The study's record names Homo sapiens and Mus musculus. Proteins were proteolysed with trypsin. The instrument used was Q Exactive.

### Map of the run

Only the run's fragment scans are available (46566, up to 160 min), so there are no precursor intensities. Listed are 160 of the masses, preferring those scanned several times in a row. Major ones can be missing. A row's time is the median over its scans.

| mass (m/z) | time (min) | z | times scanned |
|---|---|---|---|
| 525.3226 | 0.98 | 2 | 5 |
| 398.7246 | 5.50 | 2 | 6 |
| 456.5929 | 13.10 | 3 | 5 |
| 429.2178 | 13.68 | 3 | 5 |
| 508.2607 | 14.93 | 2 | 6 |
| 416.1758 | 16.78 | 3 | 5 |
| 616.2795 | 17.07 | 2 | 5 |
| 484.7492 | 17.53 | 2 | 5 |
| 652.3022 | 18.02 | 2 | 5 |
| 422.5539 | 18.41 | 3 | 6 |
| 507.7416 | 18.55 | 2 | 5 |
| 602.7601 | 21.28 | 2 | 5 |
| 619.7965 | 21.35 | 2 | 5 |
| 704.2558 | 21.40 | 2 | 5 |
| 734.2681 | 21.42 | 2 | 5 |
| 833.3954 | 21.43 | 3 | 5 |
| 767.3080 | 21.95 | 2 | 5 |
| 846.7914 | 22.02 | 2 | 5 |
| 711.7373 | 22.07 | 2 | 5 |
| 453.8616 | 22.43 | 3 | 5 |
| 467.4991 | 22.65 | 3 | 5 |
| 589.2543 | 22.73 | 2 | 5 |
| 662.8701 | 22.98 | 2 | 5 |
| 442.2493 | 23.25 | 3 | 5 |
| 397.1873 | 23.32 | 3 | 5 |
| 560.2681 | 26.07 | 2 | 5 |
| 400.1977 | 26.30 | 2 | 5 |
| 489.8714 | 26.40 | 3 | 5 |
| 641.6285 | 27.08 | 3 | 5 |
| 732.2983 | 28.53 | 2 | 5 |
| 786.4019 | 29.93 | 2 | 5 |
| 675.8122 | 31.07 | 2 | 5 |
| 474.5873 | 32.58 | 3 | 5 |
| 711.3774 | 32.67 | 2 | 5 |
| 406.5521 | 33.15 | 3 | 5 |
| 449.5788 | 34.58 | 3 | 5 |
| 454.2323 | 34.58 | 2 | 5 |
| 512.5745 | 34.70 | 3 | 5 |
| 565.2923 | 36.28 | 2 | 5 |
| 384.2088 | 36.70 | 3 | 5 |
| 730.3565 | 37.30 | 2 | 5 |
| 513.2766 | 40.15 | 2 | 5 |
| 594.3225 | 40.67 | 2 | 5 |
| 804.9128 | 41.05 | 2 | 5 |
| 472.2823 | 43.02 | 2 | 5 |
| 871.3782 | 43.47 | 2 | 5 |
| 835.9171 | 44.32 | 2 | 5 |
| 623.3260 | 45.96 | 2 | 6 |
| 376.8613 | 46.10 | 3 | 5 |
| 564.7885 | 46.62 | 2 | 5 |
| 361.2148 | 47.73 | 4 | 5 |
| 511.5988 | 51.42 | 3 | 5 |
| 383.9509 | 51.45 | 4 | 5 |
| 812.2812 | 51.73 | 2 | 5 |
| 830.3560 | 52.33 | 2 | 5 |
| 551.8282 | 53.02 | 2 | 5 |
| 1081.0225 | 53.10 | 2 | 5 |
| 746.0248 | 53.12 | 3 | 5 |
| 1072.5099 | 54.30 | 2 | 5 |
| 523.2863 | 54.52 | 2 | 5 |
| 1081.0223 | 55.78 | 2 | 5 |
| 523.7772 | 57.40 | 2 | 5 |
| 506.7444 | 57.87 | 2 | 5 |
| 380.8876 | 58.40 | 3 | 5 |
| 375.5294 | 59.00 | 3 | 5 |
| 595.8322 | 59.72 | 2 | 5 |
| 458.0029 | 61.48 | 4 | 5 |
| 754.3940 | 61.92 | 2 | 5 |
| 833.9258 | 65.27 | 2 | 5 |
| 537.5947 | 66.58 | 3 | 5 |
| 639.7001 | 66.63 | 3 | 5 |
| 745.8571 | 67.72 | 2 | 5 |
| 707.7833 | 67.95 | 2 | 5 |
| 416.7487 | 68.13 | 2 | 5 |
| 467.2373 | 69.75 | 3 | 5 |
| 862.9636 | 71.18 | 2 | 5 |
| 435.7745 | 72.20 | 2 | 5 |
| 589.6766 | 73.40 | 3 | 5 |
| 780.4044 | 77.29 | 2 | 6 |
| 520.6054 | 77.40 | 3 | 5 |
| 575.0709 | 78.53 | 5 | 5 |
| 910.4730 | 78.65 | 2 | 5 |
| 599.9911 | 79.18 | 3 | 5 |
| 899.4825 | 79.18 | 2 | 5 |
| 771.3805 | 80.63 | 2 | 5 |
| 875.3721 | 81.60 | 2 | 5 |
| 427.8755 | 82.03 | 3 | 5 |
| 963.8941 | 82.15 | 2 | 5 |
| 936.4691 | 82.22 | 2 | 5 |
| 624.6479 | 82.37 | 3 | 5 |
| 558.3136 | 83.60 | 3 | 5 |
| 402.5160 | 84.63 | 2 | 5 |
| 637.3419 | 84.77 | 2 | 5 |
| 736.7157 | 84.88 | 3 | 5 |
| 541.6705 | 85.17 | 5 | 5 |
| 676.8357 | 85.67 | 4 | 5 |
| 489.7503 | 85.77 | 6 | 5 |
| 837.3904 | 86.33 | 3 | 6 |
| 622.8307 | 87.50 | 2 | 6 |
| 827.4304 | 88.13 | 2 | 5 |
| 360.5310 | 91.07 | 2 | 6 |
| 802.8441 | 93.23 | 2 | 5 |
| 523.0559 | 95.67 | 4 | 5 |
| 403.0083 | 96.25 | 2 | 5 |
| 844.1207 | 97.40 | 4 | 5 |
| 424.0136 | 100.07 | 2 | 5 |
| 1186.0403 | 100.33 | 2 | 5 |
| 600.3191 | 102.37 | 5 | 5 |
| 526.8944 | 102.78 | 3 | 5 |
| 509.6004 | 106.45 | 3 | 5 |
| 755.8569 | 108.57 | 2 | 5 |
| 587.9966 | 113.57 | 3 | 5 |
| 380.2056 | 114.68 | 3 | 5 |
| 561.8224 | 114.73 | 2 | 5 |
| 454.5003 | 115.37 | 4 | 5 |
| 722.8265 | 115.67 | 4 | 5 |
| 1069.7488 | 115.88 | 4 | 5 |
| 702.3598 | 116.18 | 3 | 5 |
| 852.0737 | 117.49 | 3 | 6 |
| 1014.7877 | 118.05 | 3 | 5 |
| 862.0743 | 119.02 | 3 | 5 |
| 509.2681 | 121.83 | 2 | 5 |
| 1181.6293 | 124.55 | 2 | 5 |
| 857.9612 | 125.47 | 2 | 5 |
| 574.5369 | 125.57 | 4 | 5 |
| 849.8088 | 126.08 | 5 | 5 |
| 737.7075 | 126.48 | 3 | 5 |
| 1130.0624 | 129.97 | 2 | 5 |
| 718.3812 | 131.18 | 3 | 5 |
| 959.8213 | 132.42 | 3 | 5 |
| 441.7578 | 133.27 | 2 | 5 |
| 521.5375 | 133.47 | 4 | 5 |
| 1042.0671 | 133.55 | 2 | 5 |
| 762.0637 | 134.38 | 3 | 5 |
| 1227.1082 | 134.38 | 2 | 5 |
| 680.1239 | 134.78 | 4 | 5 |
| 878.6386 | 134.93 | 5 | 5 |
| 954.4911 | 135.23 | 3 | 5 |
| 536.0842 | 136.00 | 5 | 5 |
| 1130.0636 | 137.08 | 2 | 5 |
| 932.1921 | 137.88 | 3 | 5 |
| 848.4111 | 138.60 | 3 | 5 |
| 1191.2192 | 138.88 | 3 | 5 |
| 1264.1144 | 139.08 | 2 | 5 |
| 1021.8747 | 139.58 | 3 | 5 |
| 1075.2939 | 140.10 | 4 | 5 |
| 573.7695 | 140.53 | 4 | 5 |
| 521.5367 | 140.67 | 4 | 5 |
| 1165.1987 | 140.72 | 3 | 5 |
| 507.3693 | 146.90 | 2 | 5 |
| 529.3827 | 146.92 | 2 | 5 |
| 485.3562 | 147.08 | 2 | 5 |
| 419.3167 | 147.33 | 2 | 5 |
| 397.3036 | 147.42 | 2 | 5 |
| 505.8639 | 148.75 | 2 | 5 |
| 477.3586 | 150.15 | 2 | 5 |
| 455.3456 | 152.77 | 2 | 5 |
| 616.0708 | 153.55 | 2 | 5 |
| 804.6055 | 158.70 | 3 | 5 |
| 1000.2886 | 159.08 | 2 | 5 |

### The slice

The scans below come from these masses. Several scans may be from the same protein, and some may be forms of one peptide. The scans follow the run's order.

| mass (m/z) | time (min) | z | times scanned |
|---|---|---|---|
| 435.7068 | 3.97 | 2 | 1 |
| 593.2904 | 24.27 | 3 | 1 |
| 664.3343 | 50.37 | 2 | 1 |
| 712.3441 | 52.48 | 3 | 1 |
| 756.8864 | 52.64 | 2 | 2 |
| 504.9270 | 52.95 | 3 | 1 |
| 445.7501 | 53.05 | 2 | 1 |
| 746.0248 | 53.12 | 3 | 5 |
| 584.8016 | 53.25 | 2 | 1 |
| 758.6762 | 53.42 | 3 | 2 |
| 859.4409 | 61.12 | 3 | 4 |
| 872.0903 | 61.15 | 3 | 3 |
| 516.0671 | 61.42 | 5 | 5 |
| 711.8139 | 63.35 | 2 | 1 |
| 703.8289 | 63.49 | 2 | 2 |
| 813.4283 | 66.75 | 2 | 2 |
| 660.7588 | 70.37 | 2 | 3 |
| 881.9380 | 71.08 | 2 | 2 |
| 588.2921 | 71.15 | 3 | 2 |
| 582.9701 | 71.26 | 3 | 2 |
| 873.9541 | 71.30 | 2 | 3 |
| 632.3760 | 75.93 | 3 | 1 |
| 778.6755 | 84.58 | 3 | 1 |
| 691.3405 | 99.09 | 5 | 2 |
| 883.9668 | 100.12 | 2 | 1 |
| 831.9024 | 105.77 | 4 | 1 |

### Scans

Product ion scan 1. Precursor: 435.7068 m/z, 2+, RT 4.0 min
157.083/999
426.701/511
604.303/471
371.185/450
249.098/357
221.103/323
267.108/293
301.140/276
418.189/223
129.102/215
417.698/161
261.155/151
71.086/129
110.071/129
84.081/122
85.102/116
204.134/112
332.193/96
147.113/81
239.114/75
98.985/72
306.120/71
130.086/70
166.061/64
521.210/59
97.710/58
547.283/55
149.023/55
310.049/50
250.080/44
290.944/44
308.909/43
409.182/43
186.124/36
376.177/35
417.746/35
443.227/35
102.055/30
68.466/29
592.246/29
Peak assignments: y1 +K = 147.113 | y2 +G = 204.134 | y3 +G = 261.155 | y4 +A = 332.193 | y6 +SQ = 547.283 | y7 +G = 604.303 | y8²⁺ +H = 371.185 | b2 +EH = 267.108 | y1-H2O = 129.102 | y1-NH3 = 130.086 | y2-H2O = 186.124 | y5-NH3 = 443.227 | b2-H2O = 249.098 | b3-H2O = 306.120 | b5-H2O = 521.210 | b6-H2O = 592.246 | a1 = 102.055 | a2 = 239.114 | prec-H2O²⁺ = 426.701 | Imm-K-NH3 = 84.081 | Imm-H = 110.071
ID: EHGSQAGGK - confident, 99%
Protein: Clustered mitochondria protein homolog (Cluh, A0A0R4J140, Mus musculus)

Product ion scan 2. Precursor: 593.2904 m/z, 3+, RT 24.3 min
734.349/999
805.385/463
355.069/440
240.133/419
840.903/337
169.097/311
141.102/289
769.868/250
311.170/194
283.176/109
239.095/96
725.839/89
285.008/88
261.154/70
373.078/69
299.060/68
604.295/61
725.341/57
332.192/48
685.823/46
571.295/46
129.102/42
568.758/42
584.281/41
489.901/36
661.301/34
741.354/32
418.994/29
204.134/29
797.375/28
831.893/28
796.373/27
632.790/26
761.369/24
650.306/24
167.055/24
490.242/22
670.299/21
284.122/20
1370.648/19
Relative to scan 1, this peptide measures about 907.45 Da heavier. Recurring here: that scan's y2, y3 and y4.
Peak assignments: y2 +GK = 204.134 | y3 +G = 261.154 | y4 +A = 332.192 | y8 = 741.354 | y13²⁺ = 650.306 | y14 +A = 1370.648 | y14²⁺ = 685.823 | y15²⁺ +P = 734.349 | y16²⁺ +A = 769.868 | y17²⁺ +A = 805.385 | y18²⁺ +A = 840.903 | b2 +PA = 169.097 | b3 +A = 240.133 | b4 +A = 311.170 | y1-H2O = 129.102 | y12-NH3²⁺ = 584.281 | y15-H2O²⁺ = 725.341 | y15-NH3²⁺ = 725.839 | y17-H2O²⁺ = 796.373 | y18-H2O²⁺ = 831.893 | a2 = 141.102 | a4 = 283.176 | int(PAD) = 284.122
ID: PAAAPADSAREHGSQAGGK - confident, 99%
Protein: Clustered mitochondria protein homolog (Cluh, A0A0R4J140, Mus musculus)

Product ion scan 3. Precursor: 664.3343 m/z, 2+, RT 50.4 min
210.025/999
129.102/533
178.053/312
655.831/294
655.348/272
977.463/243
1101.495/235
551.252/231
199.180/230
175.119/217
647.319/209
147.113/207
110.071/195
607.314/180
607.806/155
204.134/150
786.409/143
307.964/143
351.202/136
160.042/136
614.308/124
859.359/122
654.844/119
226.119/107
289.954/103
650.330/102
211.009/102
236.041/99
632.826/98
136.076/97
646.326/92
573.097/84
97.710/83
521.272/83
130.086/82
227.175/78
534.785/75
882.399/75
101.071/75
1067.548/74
Peak assignments: y1 +K = 147.113 | y2 +G = 204.134 | y3 +F = 351.202 | y7 = 859.359 | y9 +NK = 1101.495 | y9²⁺ = 551.252 | b2 +IL = 227.175 | b8 = 977.463 | y1-H2O = 129.102 | y1-NH3 = 130.086 | a2 = 199.180 | Imm-Q = 101.071
ID: ILNKQQDDFGK, carrying a sodium ion in place of a proton (+21.982 Da) at an undetermined site - probable, 90%
Protein: Serotransferrin (TF, Q29443, Bos taurus), a common contaminant

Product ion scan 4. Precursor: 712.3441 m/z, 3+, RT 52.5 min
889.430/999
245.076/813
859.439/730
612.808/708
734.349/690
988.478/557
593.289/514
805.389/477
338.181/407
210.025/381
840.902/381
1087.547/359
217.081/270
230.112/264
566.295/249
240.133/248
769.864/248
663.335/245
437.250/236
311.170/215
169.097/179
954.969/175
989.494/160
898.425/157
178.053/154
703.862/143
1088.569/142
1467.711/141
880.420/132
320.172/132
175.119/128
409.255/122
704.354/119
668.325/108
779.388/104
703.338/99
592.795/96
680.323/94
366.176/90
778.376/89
Relative to scan 2, this peptide measures about 357.16 Da heavier. Recurring here: that scan's y15²⁺, y16²⁺, y17²⁺ and y18²⁺. Moved by the same mass: scan 2's b4 to 668.325 (b7 here).
Peak assignments: y12²⁺ = 592.795 | y15²⁺ +PAD = 734.349 | y16²⁺ +A = 769.864 | y17²⁺ +A = 805.389 | y18²⁺ +A = 840.902 | y19²⁺ +P = 889.430 | y19³⁺ = 593.289 | b2 +DE = 245.076 | b7 = 668.325 | y19-H2O²⁺ = 880.420 | a2 = 217.081 | int(PAA) = 240.133 | int(PAAA) = 311.170
ID: DELPAAAPADSAREHGSQAGGK - probable, 90%
Protein: Clustered mitochondria protein homolog (Cluh, A0A0R4J140, Mus musculus)

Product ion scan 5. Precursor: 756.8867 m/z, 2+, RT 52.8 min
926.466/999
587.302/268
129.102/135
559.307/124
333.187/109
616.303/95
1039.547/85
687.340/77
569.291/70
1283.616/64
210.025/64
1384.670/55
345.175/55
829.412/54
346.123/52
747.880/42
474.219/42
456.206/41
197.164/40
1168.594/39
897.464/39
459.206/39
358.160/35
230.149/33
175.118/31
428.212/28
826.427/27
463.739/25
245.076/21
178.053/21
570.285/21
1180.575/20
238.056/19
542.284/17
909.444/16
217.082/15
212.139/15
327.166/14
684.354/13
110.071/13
Peak assignments: y1 +R = 175.118 | y3 +SA = 333.187 | y6 +PAD = 616.303 | y7 +A = 687.340 | y9 +AA = 829.412 | y10 +P = 926.466 | y10²⁺ = 463.739 | y11 +L = 1039.547 | y12 +E = 1168.594 | y13 +D = 1283.616 | y14 +T = 1384.670 | b2 +KT = 230.149 | b3 +D = 345.175 | b4 +E = 474.219 | b5 +L = 587.302 | b6 +P = 684.354 | b8 +AA = 826.427 | b9 +A = 897.464 | b12 +PAD = 1180.575 | y10-NH3 = 909.444 | b2-H2O = 212.139 | b3-H2O = 327.166 | b4-H2O = 456.206 | b5-H2O = 569.291 | a5 = 559.307 | prec-H2O²⁺ = 747.880 | int(TD) = 217.082 | int(DE) = 245.076 | int(TDE) = 346.123 | int(DEL) = 358.160 | int(TDEL) = 459.206
ID: KTDELPAAAPADSAR - confident, 99%
Protein: Clustered mitochondria protein homolog (Cluh, A0A0R4J140, Mus musculus)

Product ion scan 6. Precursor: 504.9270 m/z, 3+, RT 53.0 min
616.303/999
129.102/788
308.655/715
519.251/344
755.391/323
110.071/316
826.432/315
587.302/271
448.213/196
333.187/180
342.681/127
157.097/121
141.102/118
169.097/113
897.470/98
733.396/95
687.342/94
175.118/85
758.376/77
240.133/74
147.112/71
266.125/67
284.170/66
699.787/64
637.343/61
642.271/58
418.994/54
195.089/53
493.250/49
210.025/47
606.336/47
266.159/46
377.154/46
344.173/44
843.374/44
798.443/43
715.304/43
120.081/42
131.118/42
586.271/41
The same neutral mass as scan 5, in a different charge state and at about the same time. The peaks in common include scan 5's b5, b8, b9, y1, y3, y6 and y7.
Peak assignments: y1 +R = 175.118 | y3 +SA = 333.187 | y4 +D = 448.213 | y5 +A = 519.251 | y6 +P = 616.303 | y6²⁺ = 308.655 | y7 +A = 687.342 | y7²⁺ = 344.173 | y8 +A = 758.376 | b5 = 587.302 | b6²⁺ +P = 342.681 | b7 +A = 755.391 | b8 +A = 826.432 | b9 +A = 897.470 | int(PA-CO) = 141.102 | int(PA) = 169.097 | int(PAA) = 240.133
ID: KTDELPAAAPADSAR - confident, 99%
Protein: Clustered mitochondria protein homolog (Cluh, A0A0R4J140, Mus musculus)

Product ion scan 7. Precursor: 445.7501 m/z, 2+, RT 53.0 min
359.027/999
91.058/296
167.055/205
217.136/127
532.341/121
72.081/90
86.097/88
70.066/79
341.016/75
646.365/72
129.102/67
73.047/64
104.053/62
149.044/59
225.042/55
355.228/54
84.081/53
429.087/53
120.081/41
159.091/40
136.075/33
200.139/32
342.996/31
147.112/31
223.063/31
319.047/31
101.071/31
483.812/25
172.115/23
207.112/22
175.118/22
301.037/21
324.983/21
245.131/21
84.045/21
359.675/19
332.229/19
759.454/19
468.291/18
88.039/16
Peak assignments: y1 +K = 147.112 | y3 +GK = 332.229 | y5 +WQ = 646.365 | y6 +L = 759.454 | b2 +ML = 245.131 | y1-H2O = 129.102 | a2 = 217.136 | Imm-Q-NH3 = 84.045 | Imm-K-NH3 = 84.081 | Imm-L/I = 86.097 | Imm-Q = 101.071 | Imm-M = 104.053 | Imm-W = 159.091
ID: MLWQGKK - probable, 95%
Protein: Arginine/serine-rich coiled-coil protein 2 (RSRC2, Q7L4I2, Homo sapiens)

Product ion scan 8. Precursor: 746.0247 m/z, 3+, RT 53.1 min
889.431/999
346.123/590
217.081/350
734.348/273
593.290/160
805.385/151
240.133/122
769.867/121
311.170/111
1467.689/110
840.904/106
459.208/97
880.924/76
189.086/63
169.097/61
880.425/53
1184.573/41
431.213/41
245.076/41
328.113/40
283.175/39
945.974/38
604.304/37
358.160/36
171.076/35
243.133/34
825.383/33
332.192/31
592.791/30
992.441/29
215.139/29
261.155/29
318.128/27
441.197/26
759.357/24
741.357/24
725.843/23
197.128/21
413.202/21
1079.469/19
Relative to scan 4, the neutral mass is about 101.04 Da heavier. The peaks in common include that scan's y12²⁺, y15²⁺, y16²⁺, y17²⁺, y18²⁺ and y19²⁺. Shifted by that mass: that scan's b2 to 346.123 (b3 here).
Peak assignments: y3 +GGK = 261.155 | y4 +A = 332.192 | y7 +GSQ = 604.304 | y8 +H = 741.357 | y12 = 1184.573 | y12²⁺ = 592.791 | y15 +PAD = 1467.689 | y15²⁺ = 734.348 | y16²⁺ +A = 769.867 | y17²⁺ +A = 805.385 | y18²⁺ +A = 840.904 | y19²⁺ +P = 889.431 | y20²⁺ +L = 945.974 | b2 +TD = 217.081 | b3 +E = 346.123 | b4 +L = 459.208 | y19-H2O²⁺ = 880.425 | y19-NH3²⁺ = 880.924 | b3-H2O = 328.113 | b4-H2O = 441.197 | a2 = 189.086 | a3 = 318.128 | a4 = 431.213 | int(PA) = 169.097 | int(EL-CO) = 215.139 | int(PAA) = 240.133 | int(EL) = 243.133 | int(DE) = 245.076 | int(PAAA) = 311.170 | int(DEL) = 358.160
ID: TDELPAAAPADSAREHGSQAGGK - confident, 99%
Protein: Clustered mitochondria protein homolog (Cluh, A0A0R4J140, Mus musculus)

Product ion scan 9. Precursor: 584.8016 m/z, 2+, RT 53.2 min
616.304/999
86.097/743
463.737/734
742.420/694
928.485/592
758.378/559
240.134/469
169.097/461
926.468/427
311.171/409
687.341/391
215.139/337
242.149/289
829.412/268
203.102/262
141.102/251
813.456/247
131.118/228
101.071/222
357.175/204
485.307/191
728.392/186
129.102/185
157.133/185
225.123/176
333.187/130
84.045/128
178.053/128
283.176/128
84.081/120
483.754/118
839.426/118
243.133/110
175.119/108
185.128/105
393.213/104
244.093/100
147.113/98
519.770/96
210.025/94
Relative to scan 5, this peptide measures about 344.17 Da lighter. Recurring here: that scan's y1, y3, y6, y7, y9, y10 and y10²⁺. Moved by the same mass: that scan's b5 to 243.133 (b2 here).
Peak assignments: y1 +R = 175.119 | y3 +SA = 333.187 | y6 +PAD = 616.304 | y7 +A = 687.341 | y8 +A = 758.378 | y9 +A = 829.412 | y10 +P = 926.468 | y10²⁺ = 463.737 | b2 +EL = 243.133 | b2-H2O = 225.123 | b4-H2O = 393.213 | a2 = 215.139 | int(PA-CO) = 141.102 | int(PA) = 169.097 | int(PAA) = 240.134 | int(PAAA) = 311.171 | Imm-E-H2O = 84.045 | Imm-L/I = 86.097
ID: ELPAAAPADSAR - confident, 99%
Protein: Clustered mitochondria protein homolog (Cluh, A0A0R4J140, Mus musculus)

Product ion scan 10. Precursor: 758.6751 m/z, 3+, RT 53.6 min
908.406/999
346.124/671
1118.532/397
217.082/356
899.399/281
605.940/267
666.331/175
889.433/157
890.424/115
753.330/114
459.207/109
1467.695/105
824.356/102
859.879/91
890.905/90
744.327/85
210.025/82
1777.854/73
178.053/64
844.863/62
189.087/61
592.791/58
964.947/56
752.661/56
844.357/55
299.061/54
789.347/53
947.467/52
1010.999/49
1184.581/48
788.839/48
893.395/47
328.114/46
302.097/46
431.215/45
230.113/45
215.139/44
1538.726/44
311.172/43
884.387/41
Peak assignments: y12 = 1184.581 | y12²⁺ = 592.791 | y15²⁺ +PAD(ca) = 753.330 | y16²⁺ +A = 788.839 | y17²⁺ +A = 824.356 | y18²⁺ +A = 859.879 | y19²⁺ +P = 908.406 | y20²⁺ +L = 964.947 | b2 +TD = 217.082 | b3 +E = 346.124 | b4 +L = 459.207 | y19-H2O²⁺ = 899.399 | b3-H2O = 328.114 | a2 = 189.087 | a4 = 431.215 | int(PAAA) = 311.172 | y16²⁺ 13C = 789.347
ID: TDELPAAAPADSAREHGSQAGGK, carrying a calcium ion in place of two protons (+37.947 Da) at an undetermined site - possible, 40%
Protein: Clustered mitochondria protein homolog (Cluh, A0A0R4J140, Mus musculus), if the peptide is right

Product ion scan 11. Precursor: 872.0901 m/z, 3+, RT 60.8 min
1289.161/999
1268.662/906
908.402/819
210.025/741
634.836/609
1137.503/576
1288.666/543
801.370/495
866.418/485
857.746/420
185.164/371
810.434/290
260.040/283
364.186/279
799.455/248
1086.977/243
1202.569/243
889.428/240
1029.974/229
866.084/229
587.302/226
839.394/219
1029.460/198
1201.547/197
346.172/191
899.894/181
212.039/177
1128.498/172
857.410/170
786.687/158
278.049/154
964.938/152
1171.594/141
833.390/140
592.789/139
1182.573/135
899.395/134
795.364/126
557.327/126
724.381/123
Peak assignments: no ion series assigned
ID: unassigned

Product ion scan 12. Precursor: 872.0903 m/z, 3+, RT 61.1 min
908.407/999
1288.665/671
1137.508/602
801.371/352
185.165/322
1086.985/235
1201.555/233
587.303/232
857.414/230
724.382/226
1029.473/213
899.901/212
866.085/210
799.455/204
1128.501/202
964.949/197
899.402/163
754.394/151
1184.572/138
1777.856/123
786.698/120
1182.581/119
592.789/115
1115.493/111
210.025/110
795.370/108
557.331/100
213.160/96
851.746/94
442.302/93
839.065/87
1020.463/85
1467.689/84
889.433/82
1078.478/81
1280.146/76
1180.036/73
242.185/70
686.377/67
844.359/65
Peak assignments: y12 = 1184.572 | y12²⁺ = 592.789 | y19²⁺ = 908.407 | y20²⁺ +L = 964.949 | y21²⁺ +E = 1029.473 | y22²⁺ +D = 1086.985 | y23²⁺ +T = 1137.508 | y24²⁺ +K = 1201.555 | y24³⁺ = 801.371 | y25³⁺ +I = 839.065 | b2 +VI = 213.160 | b4 +KT = 442.302 | b5 +D = 557.331 | b6 +E = 686.377 | b7 +L = 799.455 | y19-H2O²⁺ = 899.402 | y19-NH3²⁺ = 899.901 | y21-H2O²⁺ = 1020.463 | y22-NH3²⁺ = 1078.478 | y23-H2O²⁺ = 1128.501 | a2 = 185.165 | prec-H2O³⁺ = 866.085 | int(IK) = 242.185
ID: VIKTDELPAAAPADSAREHGSQAGGK plus a calcium ion in place of two protons (+37.947 Da), site not determined - possible, 40%
Protein: Clustered mitochondria protein homolog (Cluh, A0A0R4J140, Mus musculus), if the peptide is right

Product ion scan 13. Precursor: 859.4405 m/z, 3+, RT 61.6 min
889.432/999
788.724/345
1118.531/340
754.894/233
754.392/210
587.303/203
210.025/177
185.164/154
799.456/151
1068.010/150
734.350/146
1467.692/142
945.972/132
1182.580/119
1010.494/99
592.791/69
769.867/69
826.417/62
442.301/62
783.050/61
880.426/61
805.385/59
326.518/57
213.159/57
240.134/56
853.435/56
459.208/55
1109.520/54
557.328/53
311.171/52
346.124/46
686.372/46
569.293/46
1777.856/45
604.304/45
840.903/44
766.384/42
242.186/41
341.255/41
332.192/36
Against scan 8, this peptide measures about 340.25 Da heavier. Shared peaks include that scan's y12²⁺, y15, y15²⁺, y16²⁺, y17²⁺, y18²⁺, y19²⁺ and y20²⁺. Shifted by that mass: scan 8's b2 to 557.328 (b5 here), b3 to 686.372 (b6 here), b4 to 799.456 (b7 here).
Peak assignments: y4 = 332.192 | y7 +GSQ = 604.304 | y12²⁺ = 592.791 | y15 +PAD = 1467.692 | y15²⁺ = 734.350 | y16²⁺ +A = 769.867 | y17²⁺ +A = 805.385 | y18²⁺ +A = 840.903 | y19 +P = 1777.856 | y19²⁺ = 889.432 | y20²⁺ +L = 945.972 | y21²⁺ +E = 1010.494 | y22²⁺ +D = 1068.010 | y23²⁺ +T = 1118.531 | y24²⁺ +K = 1182.580 | y24³⁺ = 788.724 | y25³⁺ +I = 826.417 | b2 +VI = 213.159 | b3 +K = 341.255 | b4 +T = 442.301 | b5 +D = 557.328 | b6 +E = 686.372 | b7 +L = 799.456 | y19-H2O²⁺ = 880.426 | y23-H2O²⁺ = 1109.520 | a2 = 185.164 | prec-H2O³⁺ = 853.435 | int(PAA) = 240.134 | int(IK) = 242.186 | int(PAAA) = 311.171 | int(TDE) = 346.124 | int(TDEL) = 459.208
ID: VIKTDELPAAAPADSAREHGSQAGGK - confident, 99%
Protein: Clustered mitochondria protein homolog (Cluh, A0A0R4J140, Mus musculus)

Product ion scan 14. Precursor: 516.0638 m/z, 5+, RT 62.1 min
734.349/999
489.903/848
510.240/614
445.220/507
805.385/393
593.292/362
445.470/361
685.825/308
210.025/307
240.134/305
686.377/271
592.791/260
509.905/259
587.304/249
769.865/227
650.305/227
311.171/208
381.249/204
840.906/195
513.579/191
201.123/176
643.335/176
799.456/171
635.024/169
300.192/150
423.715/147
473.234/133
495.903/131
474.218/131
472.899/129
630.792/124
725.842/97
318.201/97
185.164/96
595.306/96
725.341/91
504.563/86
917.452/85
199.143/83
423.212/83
The same neutral mass as scan 13, at another charge and at about the same time. Recurring here: scan 13's b6, b7, y12²⁺, y15²⁺, y16²⁺, y17²⁺ and y18²⁺.
Peak assignments: y12²⁺ = 592.791 | y13²⁺ +D = 650.305 | y14²⁺ +A = 685.825 | y15²⁺ +P = 734.349 | y15³⁺ = 489.903 | y16²⁺ +A = 769.865 | y16³⁺ = 513.579 | y17²⁺ +A = 805.385 | y18²⁺ +A = 840.906 | y19³⁺ +P = 593.292 | b6 = 686.377 | b7 +L = 799.456 | y15-H2O²⁺ = 725.341 | y15-NH3²⁺ = 725.842 | a2 = 185.164 | int(PAA) = 240.134 | int(PAAA) = 311.171 | int(REH) = 423.212 | int(KTDE) = 474.218
ID: VIKTDELPAAAPADSAREHGSQAGGK - probable, 90%
Protein: Clustered mitochondria protein homolog (Cluh, A0A0R4J140, Mus musculus)

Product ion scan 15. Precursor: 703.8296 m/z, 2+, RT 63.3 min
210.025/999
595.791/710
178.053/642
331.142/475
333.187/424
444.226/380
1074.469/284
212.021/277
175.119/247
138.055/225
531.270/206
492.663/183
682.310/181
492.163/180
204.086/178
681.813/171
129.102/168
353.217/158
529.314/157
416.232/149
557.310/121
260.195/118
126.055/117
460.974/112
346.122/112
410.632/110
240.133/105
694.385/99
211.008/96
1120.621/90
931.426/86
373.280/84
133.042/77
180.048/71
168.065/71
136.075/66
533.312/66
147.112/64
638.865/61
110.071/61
Peak assignments: no ion series assigned
ID: no reliable match

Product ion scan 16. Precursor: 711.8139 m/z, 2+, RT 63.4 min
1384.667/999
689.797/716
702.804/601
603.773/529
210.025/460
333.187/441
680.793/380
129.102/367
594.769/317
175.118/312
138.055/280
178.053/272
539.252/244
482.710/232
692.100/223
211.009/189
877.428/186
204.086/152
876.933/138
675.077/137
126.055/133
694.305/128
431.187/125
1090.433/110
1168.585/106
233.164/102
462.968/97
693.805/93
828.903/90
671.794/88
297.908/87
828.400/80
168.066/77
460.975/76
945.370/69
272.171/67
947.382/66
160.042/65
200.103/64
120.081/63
Peak assignments: no ion series assigned
ID: no confident match

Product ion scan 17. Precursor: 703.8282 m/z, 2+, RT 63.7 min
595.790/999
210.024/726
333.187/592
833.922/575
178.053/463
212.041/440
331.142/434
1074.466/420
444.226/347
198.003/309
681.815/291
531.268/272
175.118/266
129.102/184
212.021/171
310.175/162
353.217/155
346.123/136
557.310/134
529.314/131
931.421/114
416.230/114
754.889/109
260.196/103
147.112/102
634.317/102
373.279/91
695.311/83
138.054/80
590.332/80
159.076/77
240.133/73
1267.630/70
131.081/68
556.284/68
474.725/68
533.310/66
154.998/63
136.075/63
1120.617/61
Peak assignments: no ion series assigned
ID: no confident match

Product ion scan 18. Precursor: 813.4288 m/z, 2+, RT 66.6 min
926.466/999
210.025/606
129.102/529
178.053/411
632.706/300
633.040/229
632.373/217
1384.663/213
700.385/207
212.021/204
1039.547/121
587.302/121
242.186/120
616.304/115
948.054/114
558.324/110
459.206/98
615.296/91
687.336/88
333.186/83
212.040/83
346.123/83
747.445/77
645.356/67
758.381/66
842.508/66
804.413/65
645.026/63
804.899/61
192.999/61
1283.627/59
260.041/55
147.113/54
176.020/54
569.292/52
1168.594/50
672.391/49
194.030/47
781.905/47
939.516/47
Compared with scan 6, the neutral mass is about 113.08 Da heavier. Shared peaks include that scan's y3, y6, y7 and y8. Moved by the same mass: that scan's b5 to 700.385 (b6 here), b8 to 939.516 (b9 here).
Peak assignments: y3 +SAR = 333.186 | y6 +PAD = 616.304 | y7 +A = 687.336 | y8 +A = 758.381 | y10 +PA = 926.466 | y11 +L = 1039.547 | y12 +E = 1168.594 | y13 +D = 1283.627 | y14 +T = 1384.663 | b2 +IK = 242.186 | b5 +TDE = 587.302 | b6 +L = 700.385 | b9 +PAA = 939.516 | b5-H2O = 569.292 | a6 = 672.391 | prec-H2O²⁺ = 804.413 | int(TDE) = 346.123 | int(TDEL) = 459.206
ID: IKTDELPAAAPADSAR - confident, 99%
Protein: Clustered mitochondria protein homolog (Cluh, A0A0R4J140, Mus musculus)

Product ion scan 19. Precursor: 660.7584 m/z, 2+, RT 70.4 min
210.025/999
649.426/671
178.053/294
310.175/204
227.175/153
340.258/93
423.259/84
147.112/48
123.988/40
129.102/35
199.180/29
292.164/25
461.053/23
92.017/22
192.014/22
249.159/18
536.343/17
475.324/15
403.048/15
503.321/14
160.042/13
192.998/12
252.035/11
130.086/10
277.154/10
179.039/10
Peak assignments: no ion series assigned
ID: none found

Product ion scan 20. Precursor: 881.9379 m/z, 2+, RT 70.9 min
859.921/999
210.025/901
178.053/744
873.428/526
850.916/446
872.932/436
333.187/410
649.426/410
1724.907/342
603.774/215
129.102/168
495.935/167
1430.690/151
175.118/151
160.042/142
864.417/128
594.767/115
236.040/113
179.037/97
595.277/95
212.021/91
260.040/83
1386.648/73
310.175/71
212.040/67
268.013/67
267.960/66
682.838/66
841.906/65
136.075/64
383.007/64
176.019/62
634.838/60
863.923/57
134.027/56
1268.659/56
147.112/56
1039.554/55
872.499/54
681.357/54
Peak assignments: no ion series assigned
ID: unknown

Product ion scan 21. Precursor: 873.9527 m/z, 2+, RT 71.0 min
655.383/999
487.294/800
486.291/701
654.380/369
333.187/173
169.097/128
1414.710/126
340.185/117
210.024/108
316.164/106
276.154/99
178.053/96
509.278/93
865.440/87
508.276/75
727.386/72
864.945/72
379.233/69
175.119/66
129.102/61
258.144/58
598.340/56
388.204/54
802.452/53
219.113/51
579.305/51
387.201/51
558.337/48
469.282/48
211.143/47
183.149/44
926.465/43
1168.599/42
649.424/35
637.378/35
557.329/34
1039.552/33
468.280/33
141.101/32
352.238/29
Peak assignments: y1 +R = 175.119 | y3 +SA = 333.187 | y10 = 926.465 | y11 +L = 1039.552 | y12 +E = 1168.599 | b5 = 579.305 | b14 = 1414.710 | y3-NH3 = 316.164 | prec-H2O²⁺ = 864.945 | prec-NH3²⁺ = 865.440
ID: VIKTDELPAAAPADSAR plus a sodium ion in place of a proton (+21.982 Da), site not determined - possible, 40%
Protein: Clustered mitochondria protein homolog (Cluh, A0A0R4J140, Mus musculus), if the peptide is right

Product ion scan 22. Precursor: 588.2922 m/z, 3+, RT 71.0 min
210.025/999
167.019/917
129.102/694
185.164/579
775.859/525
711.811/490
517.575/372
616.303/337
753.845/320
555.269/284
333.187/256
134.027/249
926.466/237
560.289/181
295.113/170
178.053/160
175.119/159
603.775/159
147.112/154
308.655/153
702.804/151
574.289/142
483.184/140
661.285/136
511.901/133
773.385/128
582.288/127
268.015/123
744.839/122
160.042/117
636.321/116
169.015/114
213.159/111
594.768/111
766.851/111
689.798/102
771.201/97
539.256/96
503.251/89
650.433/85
Compared with scan 18, this peptide measures about 137.01 Da heavier. Recurring here: that scan's y3, y6 and y10.
Peak assignments: y1 +R = 175.119 | y3 +SA = 333.187 | y6 +PAD = 616.303 | y6²⁺ = 308.655 | y10 = 926.466 | y12²⁺ +E(ca)L = 603.775 | y13²⁺ +D = 661.285 | y14²⁺ +T = 711.811 | y15²⁺ +K = 775.859 | y15³⁺ = 517.575 | y16³⁺ +I = 555.269 | b2 +VI = 213.159 | b9²⁺ = 503.251 | b11²⁺ +AA = 574.289 | y12-H2O²⁺ = 594.768 | y14-H2O²⁺ = 702.804 | y15-H2O²⁺ = 766.851 | a2 = 185.164 | prec-H2O³⁺ = 582.288
ID: VIKTDELPAAAPADSAR and a calcium ion in place of two protons (+37.947 Da), position not fixed by the fragments - probable, 90%
Protein: Clustered mitochondria protein homolog (Cluh, A0A0R4J140, Mus musculus)

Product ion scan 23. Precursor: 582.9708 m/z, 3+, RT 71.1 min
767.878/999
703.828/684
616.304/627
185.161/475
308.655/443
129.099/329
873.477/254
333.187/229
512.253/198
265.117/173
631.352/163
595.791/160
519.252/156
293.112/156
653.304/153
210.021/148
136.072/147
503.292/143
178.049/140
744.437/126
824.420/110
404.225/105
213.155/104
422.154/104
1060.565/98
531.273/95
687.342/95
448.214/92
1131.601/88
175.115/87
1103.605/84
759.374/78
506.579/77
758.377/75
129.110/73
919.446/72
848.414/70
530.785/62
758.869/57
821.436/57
Compared with scan 22, the neutral mass is about 15.96 Da lighter. The peaks in common include that scan's y3, y6 and y6²⁺. Moved by the same mass, divided by the ion's charge: scan 22's y12²⁺ to 595.791, y13²⁺ to 653.304, y14²⁺ to 703.828, y15²⁺ to 767.878, y15³⁺ to 512.253.
Peak assignments: y3 +SAR = 333.187 | y4 +D = 448.214 | y5 +A = 519.252 | y6 +P = 616.304 | y6²⁺ = 308.655 | y7 +A = 687.342 | y8 +A = 758.377 | y12²⁺ = 595.791 | y13²⁺ +D = 653.304 | y14²⁺ +T = 703.828 | y15²⁺ +K = 767.878 | y15³⁺ = 512.253 | y16²⁺ +I = 824.420 | b7 = 821.436 | b10 +PAA = 1060.565 | b10²⁺ = 530.785 | b11 +A = 1131.601 | y15-H2O²⁺ = 758.869 | a11 = 1103.605 | int(E(na)L) = 265.117 | y15-H2O²⁺ 13C = 759.374
ID: VIKTDELPAAAPADSAR, carrying a sodium ion in place of a proton (+21.982 Da) at an undetermined site - probable, 90%
Protein: Clustered mitochondria protein homolog (Cluh, A0A0R4J140, Mus musculus)

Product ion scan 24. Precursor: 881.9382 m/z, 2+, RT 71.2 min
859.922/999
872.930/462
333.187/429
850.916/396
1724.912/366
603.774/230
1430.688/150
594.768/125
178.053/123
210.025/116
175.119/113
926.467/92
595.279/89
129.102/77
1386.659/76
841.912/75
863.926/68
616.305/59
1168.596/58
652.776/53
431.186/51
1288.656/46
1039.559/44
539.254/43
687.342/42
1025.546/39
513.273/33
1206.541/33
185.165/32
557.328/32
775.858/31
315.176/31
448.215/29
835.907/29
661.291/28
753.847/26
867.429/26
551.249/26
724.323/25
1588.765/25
The same neutral mass as scan 22, at another charge and at about the same time. A modification may sit on another residue here, which would move the fragments between the two sites. Recurring here: scan 22's y1, y3, y6, y10, y13²⁺ and y15²⁺.
Peak assignments: y1 +R = 175.119 | y3 +SA = 333.187 | y4 +D = 448.215 | y6 +PA = 616.305 | y7 +A = 687.342 | y10 +PAA = 926.467 | y11 +L = 1039.559 | y12 +E = 1168.596 | y13²⁺ +D(ca) = 661.291 | y15²⁺ +KT = 775.858 | b5 = 595.279 | b6 +E = 724.323 | b14 = 1430.688 | b16 +SA = 1588.765 | y3-H2O = 315.176 | y4-NH3 = 431.186 | y13-NH3²⁺ = 652.776 | a2 = 185.165 | prec-H2O²⁺ = 872.930
ID: VIKTDELPAAAPADSAR with a calcium ion in place of two protons (+37.947 Da) (unlocalised) - probable, 90%
Protein: Clustered mitochondria protein homolog (Cluh, A0A0R4J140, Mus musculus)

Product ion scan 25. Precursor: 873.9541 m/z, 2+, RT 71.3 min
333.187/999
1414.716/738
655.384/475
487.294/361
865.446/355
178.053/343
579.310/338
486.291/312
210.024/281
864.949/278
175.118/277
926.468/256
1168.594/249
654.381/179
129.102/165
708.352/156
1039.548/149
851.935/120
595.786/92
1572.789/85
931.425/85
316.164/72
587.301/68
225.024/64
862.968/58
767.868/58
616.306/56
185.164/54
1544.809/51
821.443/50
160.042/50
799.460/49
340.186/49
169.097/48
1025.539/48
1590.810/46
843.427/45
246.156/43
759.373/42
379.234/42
Same neutral mass as scan 23, at another charge and at about the same time. A modification may sit on another residue here, which would move the fragments between the two sites. Recurring here: scan 23's b7, y3, y6 and y15²⁺.
Peak assignments: y1 +R = 175.118 | y2 +A = 246.156 | y3 +S = 333.187 | y6 +PAD = 616.306 | y10 = 926.468 | y11 +L = 1039.548 | y12 +E = 1168.594 | y15²⁺ +KTD(na) = 767.868 | b5 = 579.310 | b6 +E = 708.352 | b7 +L = 821.443 | b14 = 1414.716 | b16 +SA = 1572.789 | y3-NH3 = 316.164 | a2 = 185.164 | prec-H2O²⁺ = 864.949 | prec-NH3²⁺ = 865.446 | int(PA) = 169.097 | int(ELP) = 340.186
ID: VIKTDELPAAAPADSAR and a sodium ion in place of a proton (+21.982 Da), position not fixed by the fragments - probable, 90%
Protein: Clustered mitochondria protein homolog (Cluh, A0A0R4J140, Mus musculus)

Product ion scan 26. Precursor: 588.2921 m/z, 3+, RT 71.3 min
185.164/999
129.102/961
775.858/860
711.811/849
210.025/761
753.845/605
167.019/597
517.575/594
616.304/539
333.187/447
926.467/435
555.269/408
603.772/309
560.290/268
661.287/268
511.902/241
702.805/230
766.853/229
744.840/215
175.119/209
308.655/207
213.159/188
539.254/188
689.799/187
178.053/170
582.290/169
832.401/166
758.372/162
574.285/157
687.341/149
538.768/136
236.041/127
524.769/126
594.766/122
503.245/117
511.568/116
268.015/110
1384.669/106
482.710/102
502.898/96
The same precursor as scan 22 and at about the same time. Recurring here: that scan's y6²⁺, y10, y12²⁺, y13²⁺, y14²⁺, y15²⁺, y15³⁺ and y16³⁺.
Peak assignments: y1 +R = 175.119 | y3 +SA = 333.187 | y6 +PAD = 616.304 | y6²⁺ = 308.655 | y7 +A = 687.341 | y8 +A = 758.372 | y10 +PA = 926.467 | y12²⁺ +E(ca)L = 603.772 | y13²⁺ +D = 661.287 | y14²⁺ +T = 711.811 | y15²⁺ +K = 775.858 | y15³⁺ = 517.575 | y16²⁺ +I = 832.401 | y16³⁺ = 555.269 | b2 +VI = 213.159 | b9²⁺ = 503.245 | b10²⁺ +A = 538.768 | b11²⁺ +A = 574.285 | y12-H2O²⁺ = 594.766 | y14-H2O²⁺ = 702.805 | y15-H2O²⁺ = 766.853 | a2 = 185.164 | prec-H2O³⁺ = 582.290
ID: VIKTDELPAAAPADSAR with a calcium ion in place of two protons (+37.947 Da) (unlocalised) - probable, 90%
Protein: Clustered mitochondria protein homolog (Cluh, A0A0R4J140, Mus musculus)

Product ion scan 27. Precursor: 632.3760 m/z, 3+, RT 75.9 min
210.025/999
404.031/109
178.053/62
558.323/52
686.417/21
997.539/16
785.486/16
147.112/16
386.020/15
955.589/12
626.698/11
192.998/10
Peak assignments: y10 = 997.539 | b8 = 785.486 | prec-NH3³⁺ = 626.698
ID: LAVGFLLALAPDRAAGALR - unlikely, 25%
Protein: Interleukin 27A (Il17d, Q8K599, Mus musculus), if the peptide is right

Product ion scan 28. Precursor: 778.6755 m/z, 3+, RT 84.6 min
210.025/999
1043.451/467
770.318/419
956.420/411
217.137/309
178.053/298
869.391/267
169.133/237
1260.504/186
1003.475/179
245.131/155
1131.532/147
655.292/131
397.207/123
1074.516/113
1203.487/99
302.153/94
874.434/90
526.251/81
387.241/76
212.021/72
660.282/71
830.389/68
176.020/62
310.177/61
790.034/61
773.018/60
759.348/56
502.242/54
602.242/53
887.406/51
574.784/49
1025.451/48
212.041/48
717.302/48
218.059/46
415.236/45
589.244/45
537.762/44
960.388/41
Peak assignments: y2 +YK = 310.177 | y3 +S = 397.207 | y4 +E = 526.251 | y5 +E = 655.292 | y6 +D = 770.318 | y7 +V = 869.391 | y8 +S = 956.420 | y9 +S = 1043.451 | y10 +C(cam) = 1203.487 | y10²⁺ = 602.242 | y11 +G = 1260.504 | y17²⁺ = 960.388 | b2 +LM = 245.131 | b3 +G = 302.153 | b4 +I = 415.236 | b8 = 874.434 | b9 +E = 1003.475 | b9²⁺ = 502.242 | b10 +A = 1074.516 | b10²⁺ = 537.762 | b11 +G = 1131.532 | y9-H2O = 1025.451 | a2 = 217.137 | a4 = 387.241 | int(GC(cam)) = 218.059
ID: LMGIKSEDEAGC(cam)SSVDEESYK - confident, 99%
Protein: Arginine/serine-rich coiled-coil protein 2 (RSRC2, Q7L4I2, Homo sapiens)

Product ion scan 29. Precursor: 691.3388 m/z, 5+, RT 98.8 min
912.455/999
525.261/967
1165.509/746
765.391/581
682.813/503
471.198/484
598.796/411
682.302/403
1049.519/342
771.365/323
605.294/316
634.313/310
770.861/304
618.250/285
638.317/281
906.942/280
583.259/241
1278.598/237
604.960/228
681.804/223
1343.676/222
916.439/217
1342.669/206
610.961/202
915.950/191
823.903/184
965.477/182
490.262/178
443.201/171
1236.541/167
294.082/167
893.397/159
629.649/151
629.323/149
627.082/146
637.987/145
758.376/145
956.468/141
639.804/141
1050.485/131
Peak assignments: y9 = 1050.485 | y10 +N(deam) = 1165.509 | y10²⁺ = 583.259 | y11 +L = 1278.598 | y11²⁺ = 639.804 | b17²⁺ = 823.903 | b19²⁺ +PS = 915.950 | b19³⁺ = 610.961 | b20²⁺ +V = 965.477 | b19-H2O²⁺ = 906.942 | b20-H2O²⁺ = 956.468
ID: EHGSQAGGKGRPNAADLPSVMLLN(deam)GDC(cam)SENLKK at M+1 - possible, 45%
Protein: Clustered mitochondria protein homolog (Cluh, A0A0R4J140, Mus musculus), if the peptide is right

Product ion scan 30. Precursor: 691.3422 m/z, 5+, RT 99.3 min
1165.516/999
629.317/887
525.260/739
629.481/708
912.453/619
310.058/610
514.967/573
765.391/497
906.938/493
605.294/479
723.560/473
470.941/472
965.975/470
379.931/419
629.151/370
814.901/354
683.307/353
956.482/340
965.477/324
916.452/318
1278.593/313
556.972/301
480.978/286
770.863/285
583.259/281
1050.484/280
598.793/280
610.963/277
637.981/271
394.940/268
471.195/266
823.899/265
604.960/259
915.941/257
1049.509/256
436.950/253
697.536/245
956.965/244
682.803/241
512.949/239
Peak assignments: y9 = 1050.484 | y10 +N(deam) = 1165.516 | y10²⁺ = 583.259 | y11 +L = 1278.593 | b17²⁺ = 823.899 | b19²⁺ +PS = 915.941 | b19³⁺ = 610.963 | b20²⁺ +V = 965.477 | b17-H2O²⁺ = 814.901 | b19-H2O²⁺ = 906.938 | b20-NH3²⁺ = 956.965 | b20²⁺ 13C = 965.975
ID: EHGSQAGGKGRPNAADLPSVMLLN(deam)GDC(cam)SENLKK at M+1 - possible, 60%
Protein: Clustered mitochondria protein homolog (Cluh, A0A0R4J140, Mus musculus), if the peptide is right

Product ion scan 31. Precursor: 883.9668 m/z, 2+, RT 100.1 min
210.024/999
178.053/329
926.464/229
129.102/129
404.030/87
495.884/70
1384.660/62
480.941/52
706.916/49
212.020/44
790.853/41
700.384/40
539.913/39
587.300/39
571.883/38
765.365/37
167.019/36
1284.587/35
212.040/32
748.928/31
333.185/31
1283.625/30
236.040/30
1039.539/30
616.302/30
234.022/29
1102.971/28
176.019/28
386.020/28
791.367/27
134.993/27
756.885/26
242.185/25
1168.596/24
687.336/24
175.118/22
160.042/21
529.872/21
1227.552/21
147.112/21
Against scan 24, the neutral mass is about 4.06 Da heavier. The peaks in common include that scan's y1, y3, y6, y7, y10, y11 and y12.
Peak assignments: y1 +R = 175.118 | y3 +SA = 333.185 | y6 +PAD = 616.302 | y7 +A = 687.336 | y10 +PAA = 926.464 | y11 +L = 1039.539 | y12 +E = 1168.596 | y13 +D = 1283.625 | y14 +T = 1384.660 | y15²⁺ +K = 756.885
ID: (ac)-VIKTDELPAAAPADSAR - confident, 99%
Protein: Clustered mitochondria protein homolog (Cluh, A0A0R4J140, Mus musculus)

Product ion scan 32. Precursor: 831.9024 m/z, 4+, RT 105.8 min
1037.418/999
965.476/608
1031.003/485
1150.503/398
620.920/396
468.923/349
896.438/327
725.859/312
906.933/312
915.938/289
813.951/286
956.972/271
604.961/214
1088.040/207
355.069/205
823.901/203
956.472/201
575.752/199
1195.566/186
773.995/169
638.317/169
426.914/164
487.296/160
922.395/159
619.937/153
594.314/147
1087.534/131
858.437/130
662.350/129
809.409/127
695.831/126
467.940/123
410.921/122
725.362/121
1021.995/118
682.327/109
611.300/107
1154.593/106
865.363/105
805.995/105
Peak assignments: y7 = 865.363 | y8 +G = 922.395 | y9 +N(deam) = 1037.418 | y10 +L = 1150.503 | y10²⁺ = 575.752 | b17²⁺ = 823.901 | b19²⁺ +PS = 915.938 | b20²⁺ +V = 965.476 | b21²⁺ +M = 1031.003 | b22²⁺ +L = 1087.534 | b22³⁺ = 725.362 | b19-H2O²⁺ = 906.933 | b20-H2O²⁺ = 956.472 | b20-NH3²⁺ = 956.972 | b21-H2O²⁺ = 1021.995 | b22²⁺ 13C = 1088.040
ID: EHGSQAGGKGRPNAADLPSVMLLN(deam)GDC(cam)SENLK at M+1 - probable, 90%
Protein: Clustered mitochondria protein homolog (Cluh, A0A0R4J140, Mus musculus)

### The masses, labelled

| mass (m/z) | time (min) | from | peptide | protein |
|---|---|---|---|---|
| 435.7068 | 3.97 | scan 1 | EHGSQAGGK | Cluh |
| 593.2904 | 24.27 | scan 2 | PAAAPADSAREHGSQAGGK | Cluh |
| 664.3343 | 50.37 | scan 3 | ILNKQQDDFGK plus a sodium ion in place of a proton (+21.982 Da), site not determined | TF of Bos taurus, a contaminant |
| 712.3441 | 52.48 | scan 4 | DELPAAAPADSAREHGSQAGGK | Cluh |
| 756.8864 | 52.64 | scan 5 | KTDELPAAAPADSAR | Cluh |
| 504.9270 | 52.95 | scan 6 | KTDELPAAAPADSAR | Cluh |
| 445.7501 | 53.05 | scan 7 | MLWQGKK | RSRC2 |
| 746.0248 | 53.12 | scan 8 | TDELPAAAPADSAREHGSQAGGK | Cluh |
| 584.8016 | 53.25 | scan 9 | ELPAAAPADSAR | Cluh |
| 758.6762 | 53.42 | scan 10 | TDELPAAAPADSAREHGSQAGGK and a calcium ion in place of two protons (+37.947 Da), position not fixed by the fragments (only a guess) | Cluh, if the peptide is right |
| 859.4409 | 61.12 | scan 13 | VIKTDELPAAAPADSAREHGSQAGGK | Cluh |
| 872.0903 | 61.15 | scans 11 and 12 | VIKTDELPAAAPADSAREHGSQAGGK and a calcium ion in place of two protons (+37.947 Da), position not fixed by the fragments (only a guess) | Cluh, if the peptide is right |
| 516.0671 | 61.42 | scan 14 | VIKTDELPAAAPADSAREHGSQAGGK | Cluh |
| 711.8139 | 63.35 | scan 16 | unknown | - |
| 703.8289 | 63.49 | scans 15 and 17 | unknown | - |
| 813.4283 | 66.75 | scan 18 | IKTDELPAAAPADSAR | Cluh |
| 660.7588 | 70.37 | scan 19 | unknown | - |
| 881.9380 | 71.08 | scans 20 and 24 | VIKTDELPAAAPADSAR with a calcium ion in place of two protons (+37.947 Da) (unlocalised) | Cluh |
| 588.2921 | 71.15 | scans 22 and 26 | VIKTDELPAAAPADSAR, carrying a calcium ion in place of two protons (+37.947 Da) at an undetermined site | Cluh |
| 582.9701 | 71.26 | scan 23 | VIKTDELPAAAPADSAR, carrying a sodium ion in place of a proton (+21.982 Da) at an undetermined site | Cluh |
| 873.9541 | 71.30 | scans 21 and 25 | VIKTDELPAAAPADSAR, carrying a sodium ion in place of a proton (+21.982 Da) at an undetermined site | Cluh |
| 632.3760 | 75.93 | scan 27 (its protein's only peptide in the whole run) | LAVGFLLALAPDRAAGALR (only a guess) | Il17d, if the peptide is right (rests on one peptide) |
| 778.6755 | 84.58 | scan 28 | LMGIKSEDEAGC(cam)SSVDEESYK | RSRC2 |
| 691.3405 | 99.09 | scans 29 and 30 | EHGSQAGGKGRPNAADLPSVMLLN(deam)GDC(cam)SENLKK at M+1 (uncertain) | Cluh, if the peptide is right |
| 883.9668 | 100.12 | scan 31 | (ac)-VIKTDELPAAAPADSAR | Cluh |
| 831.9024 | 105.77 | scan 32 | EHGSQAGGKGRPNAADLPSVMLLN(deam)GDC(cam)SENLK at M+1 | Cluh |

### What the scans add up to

- Scans 1, 2, 4, 5, 6, 8, 9, 13, 14, 18, 22, 23, 24, 25, 26, 31 and 32: 10 peptides of Clustered mitochondria protein homolog (Cluh, A0A0R4J140, Mus musculus). These scans cover residues 2-50 of its 1353 residues. Scans 10, 12, 21, 29 and 30 may belong here too.
- Scans 7 and 28: 2 peptides of Arginine/serine-rich coiled-coil protein 2 (RSRC2, Q7L4I2, Homo sapiens). These scans cover residues 337-343 and 371-391 of its 434 residues.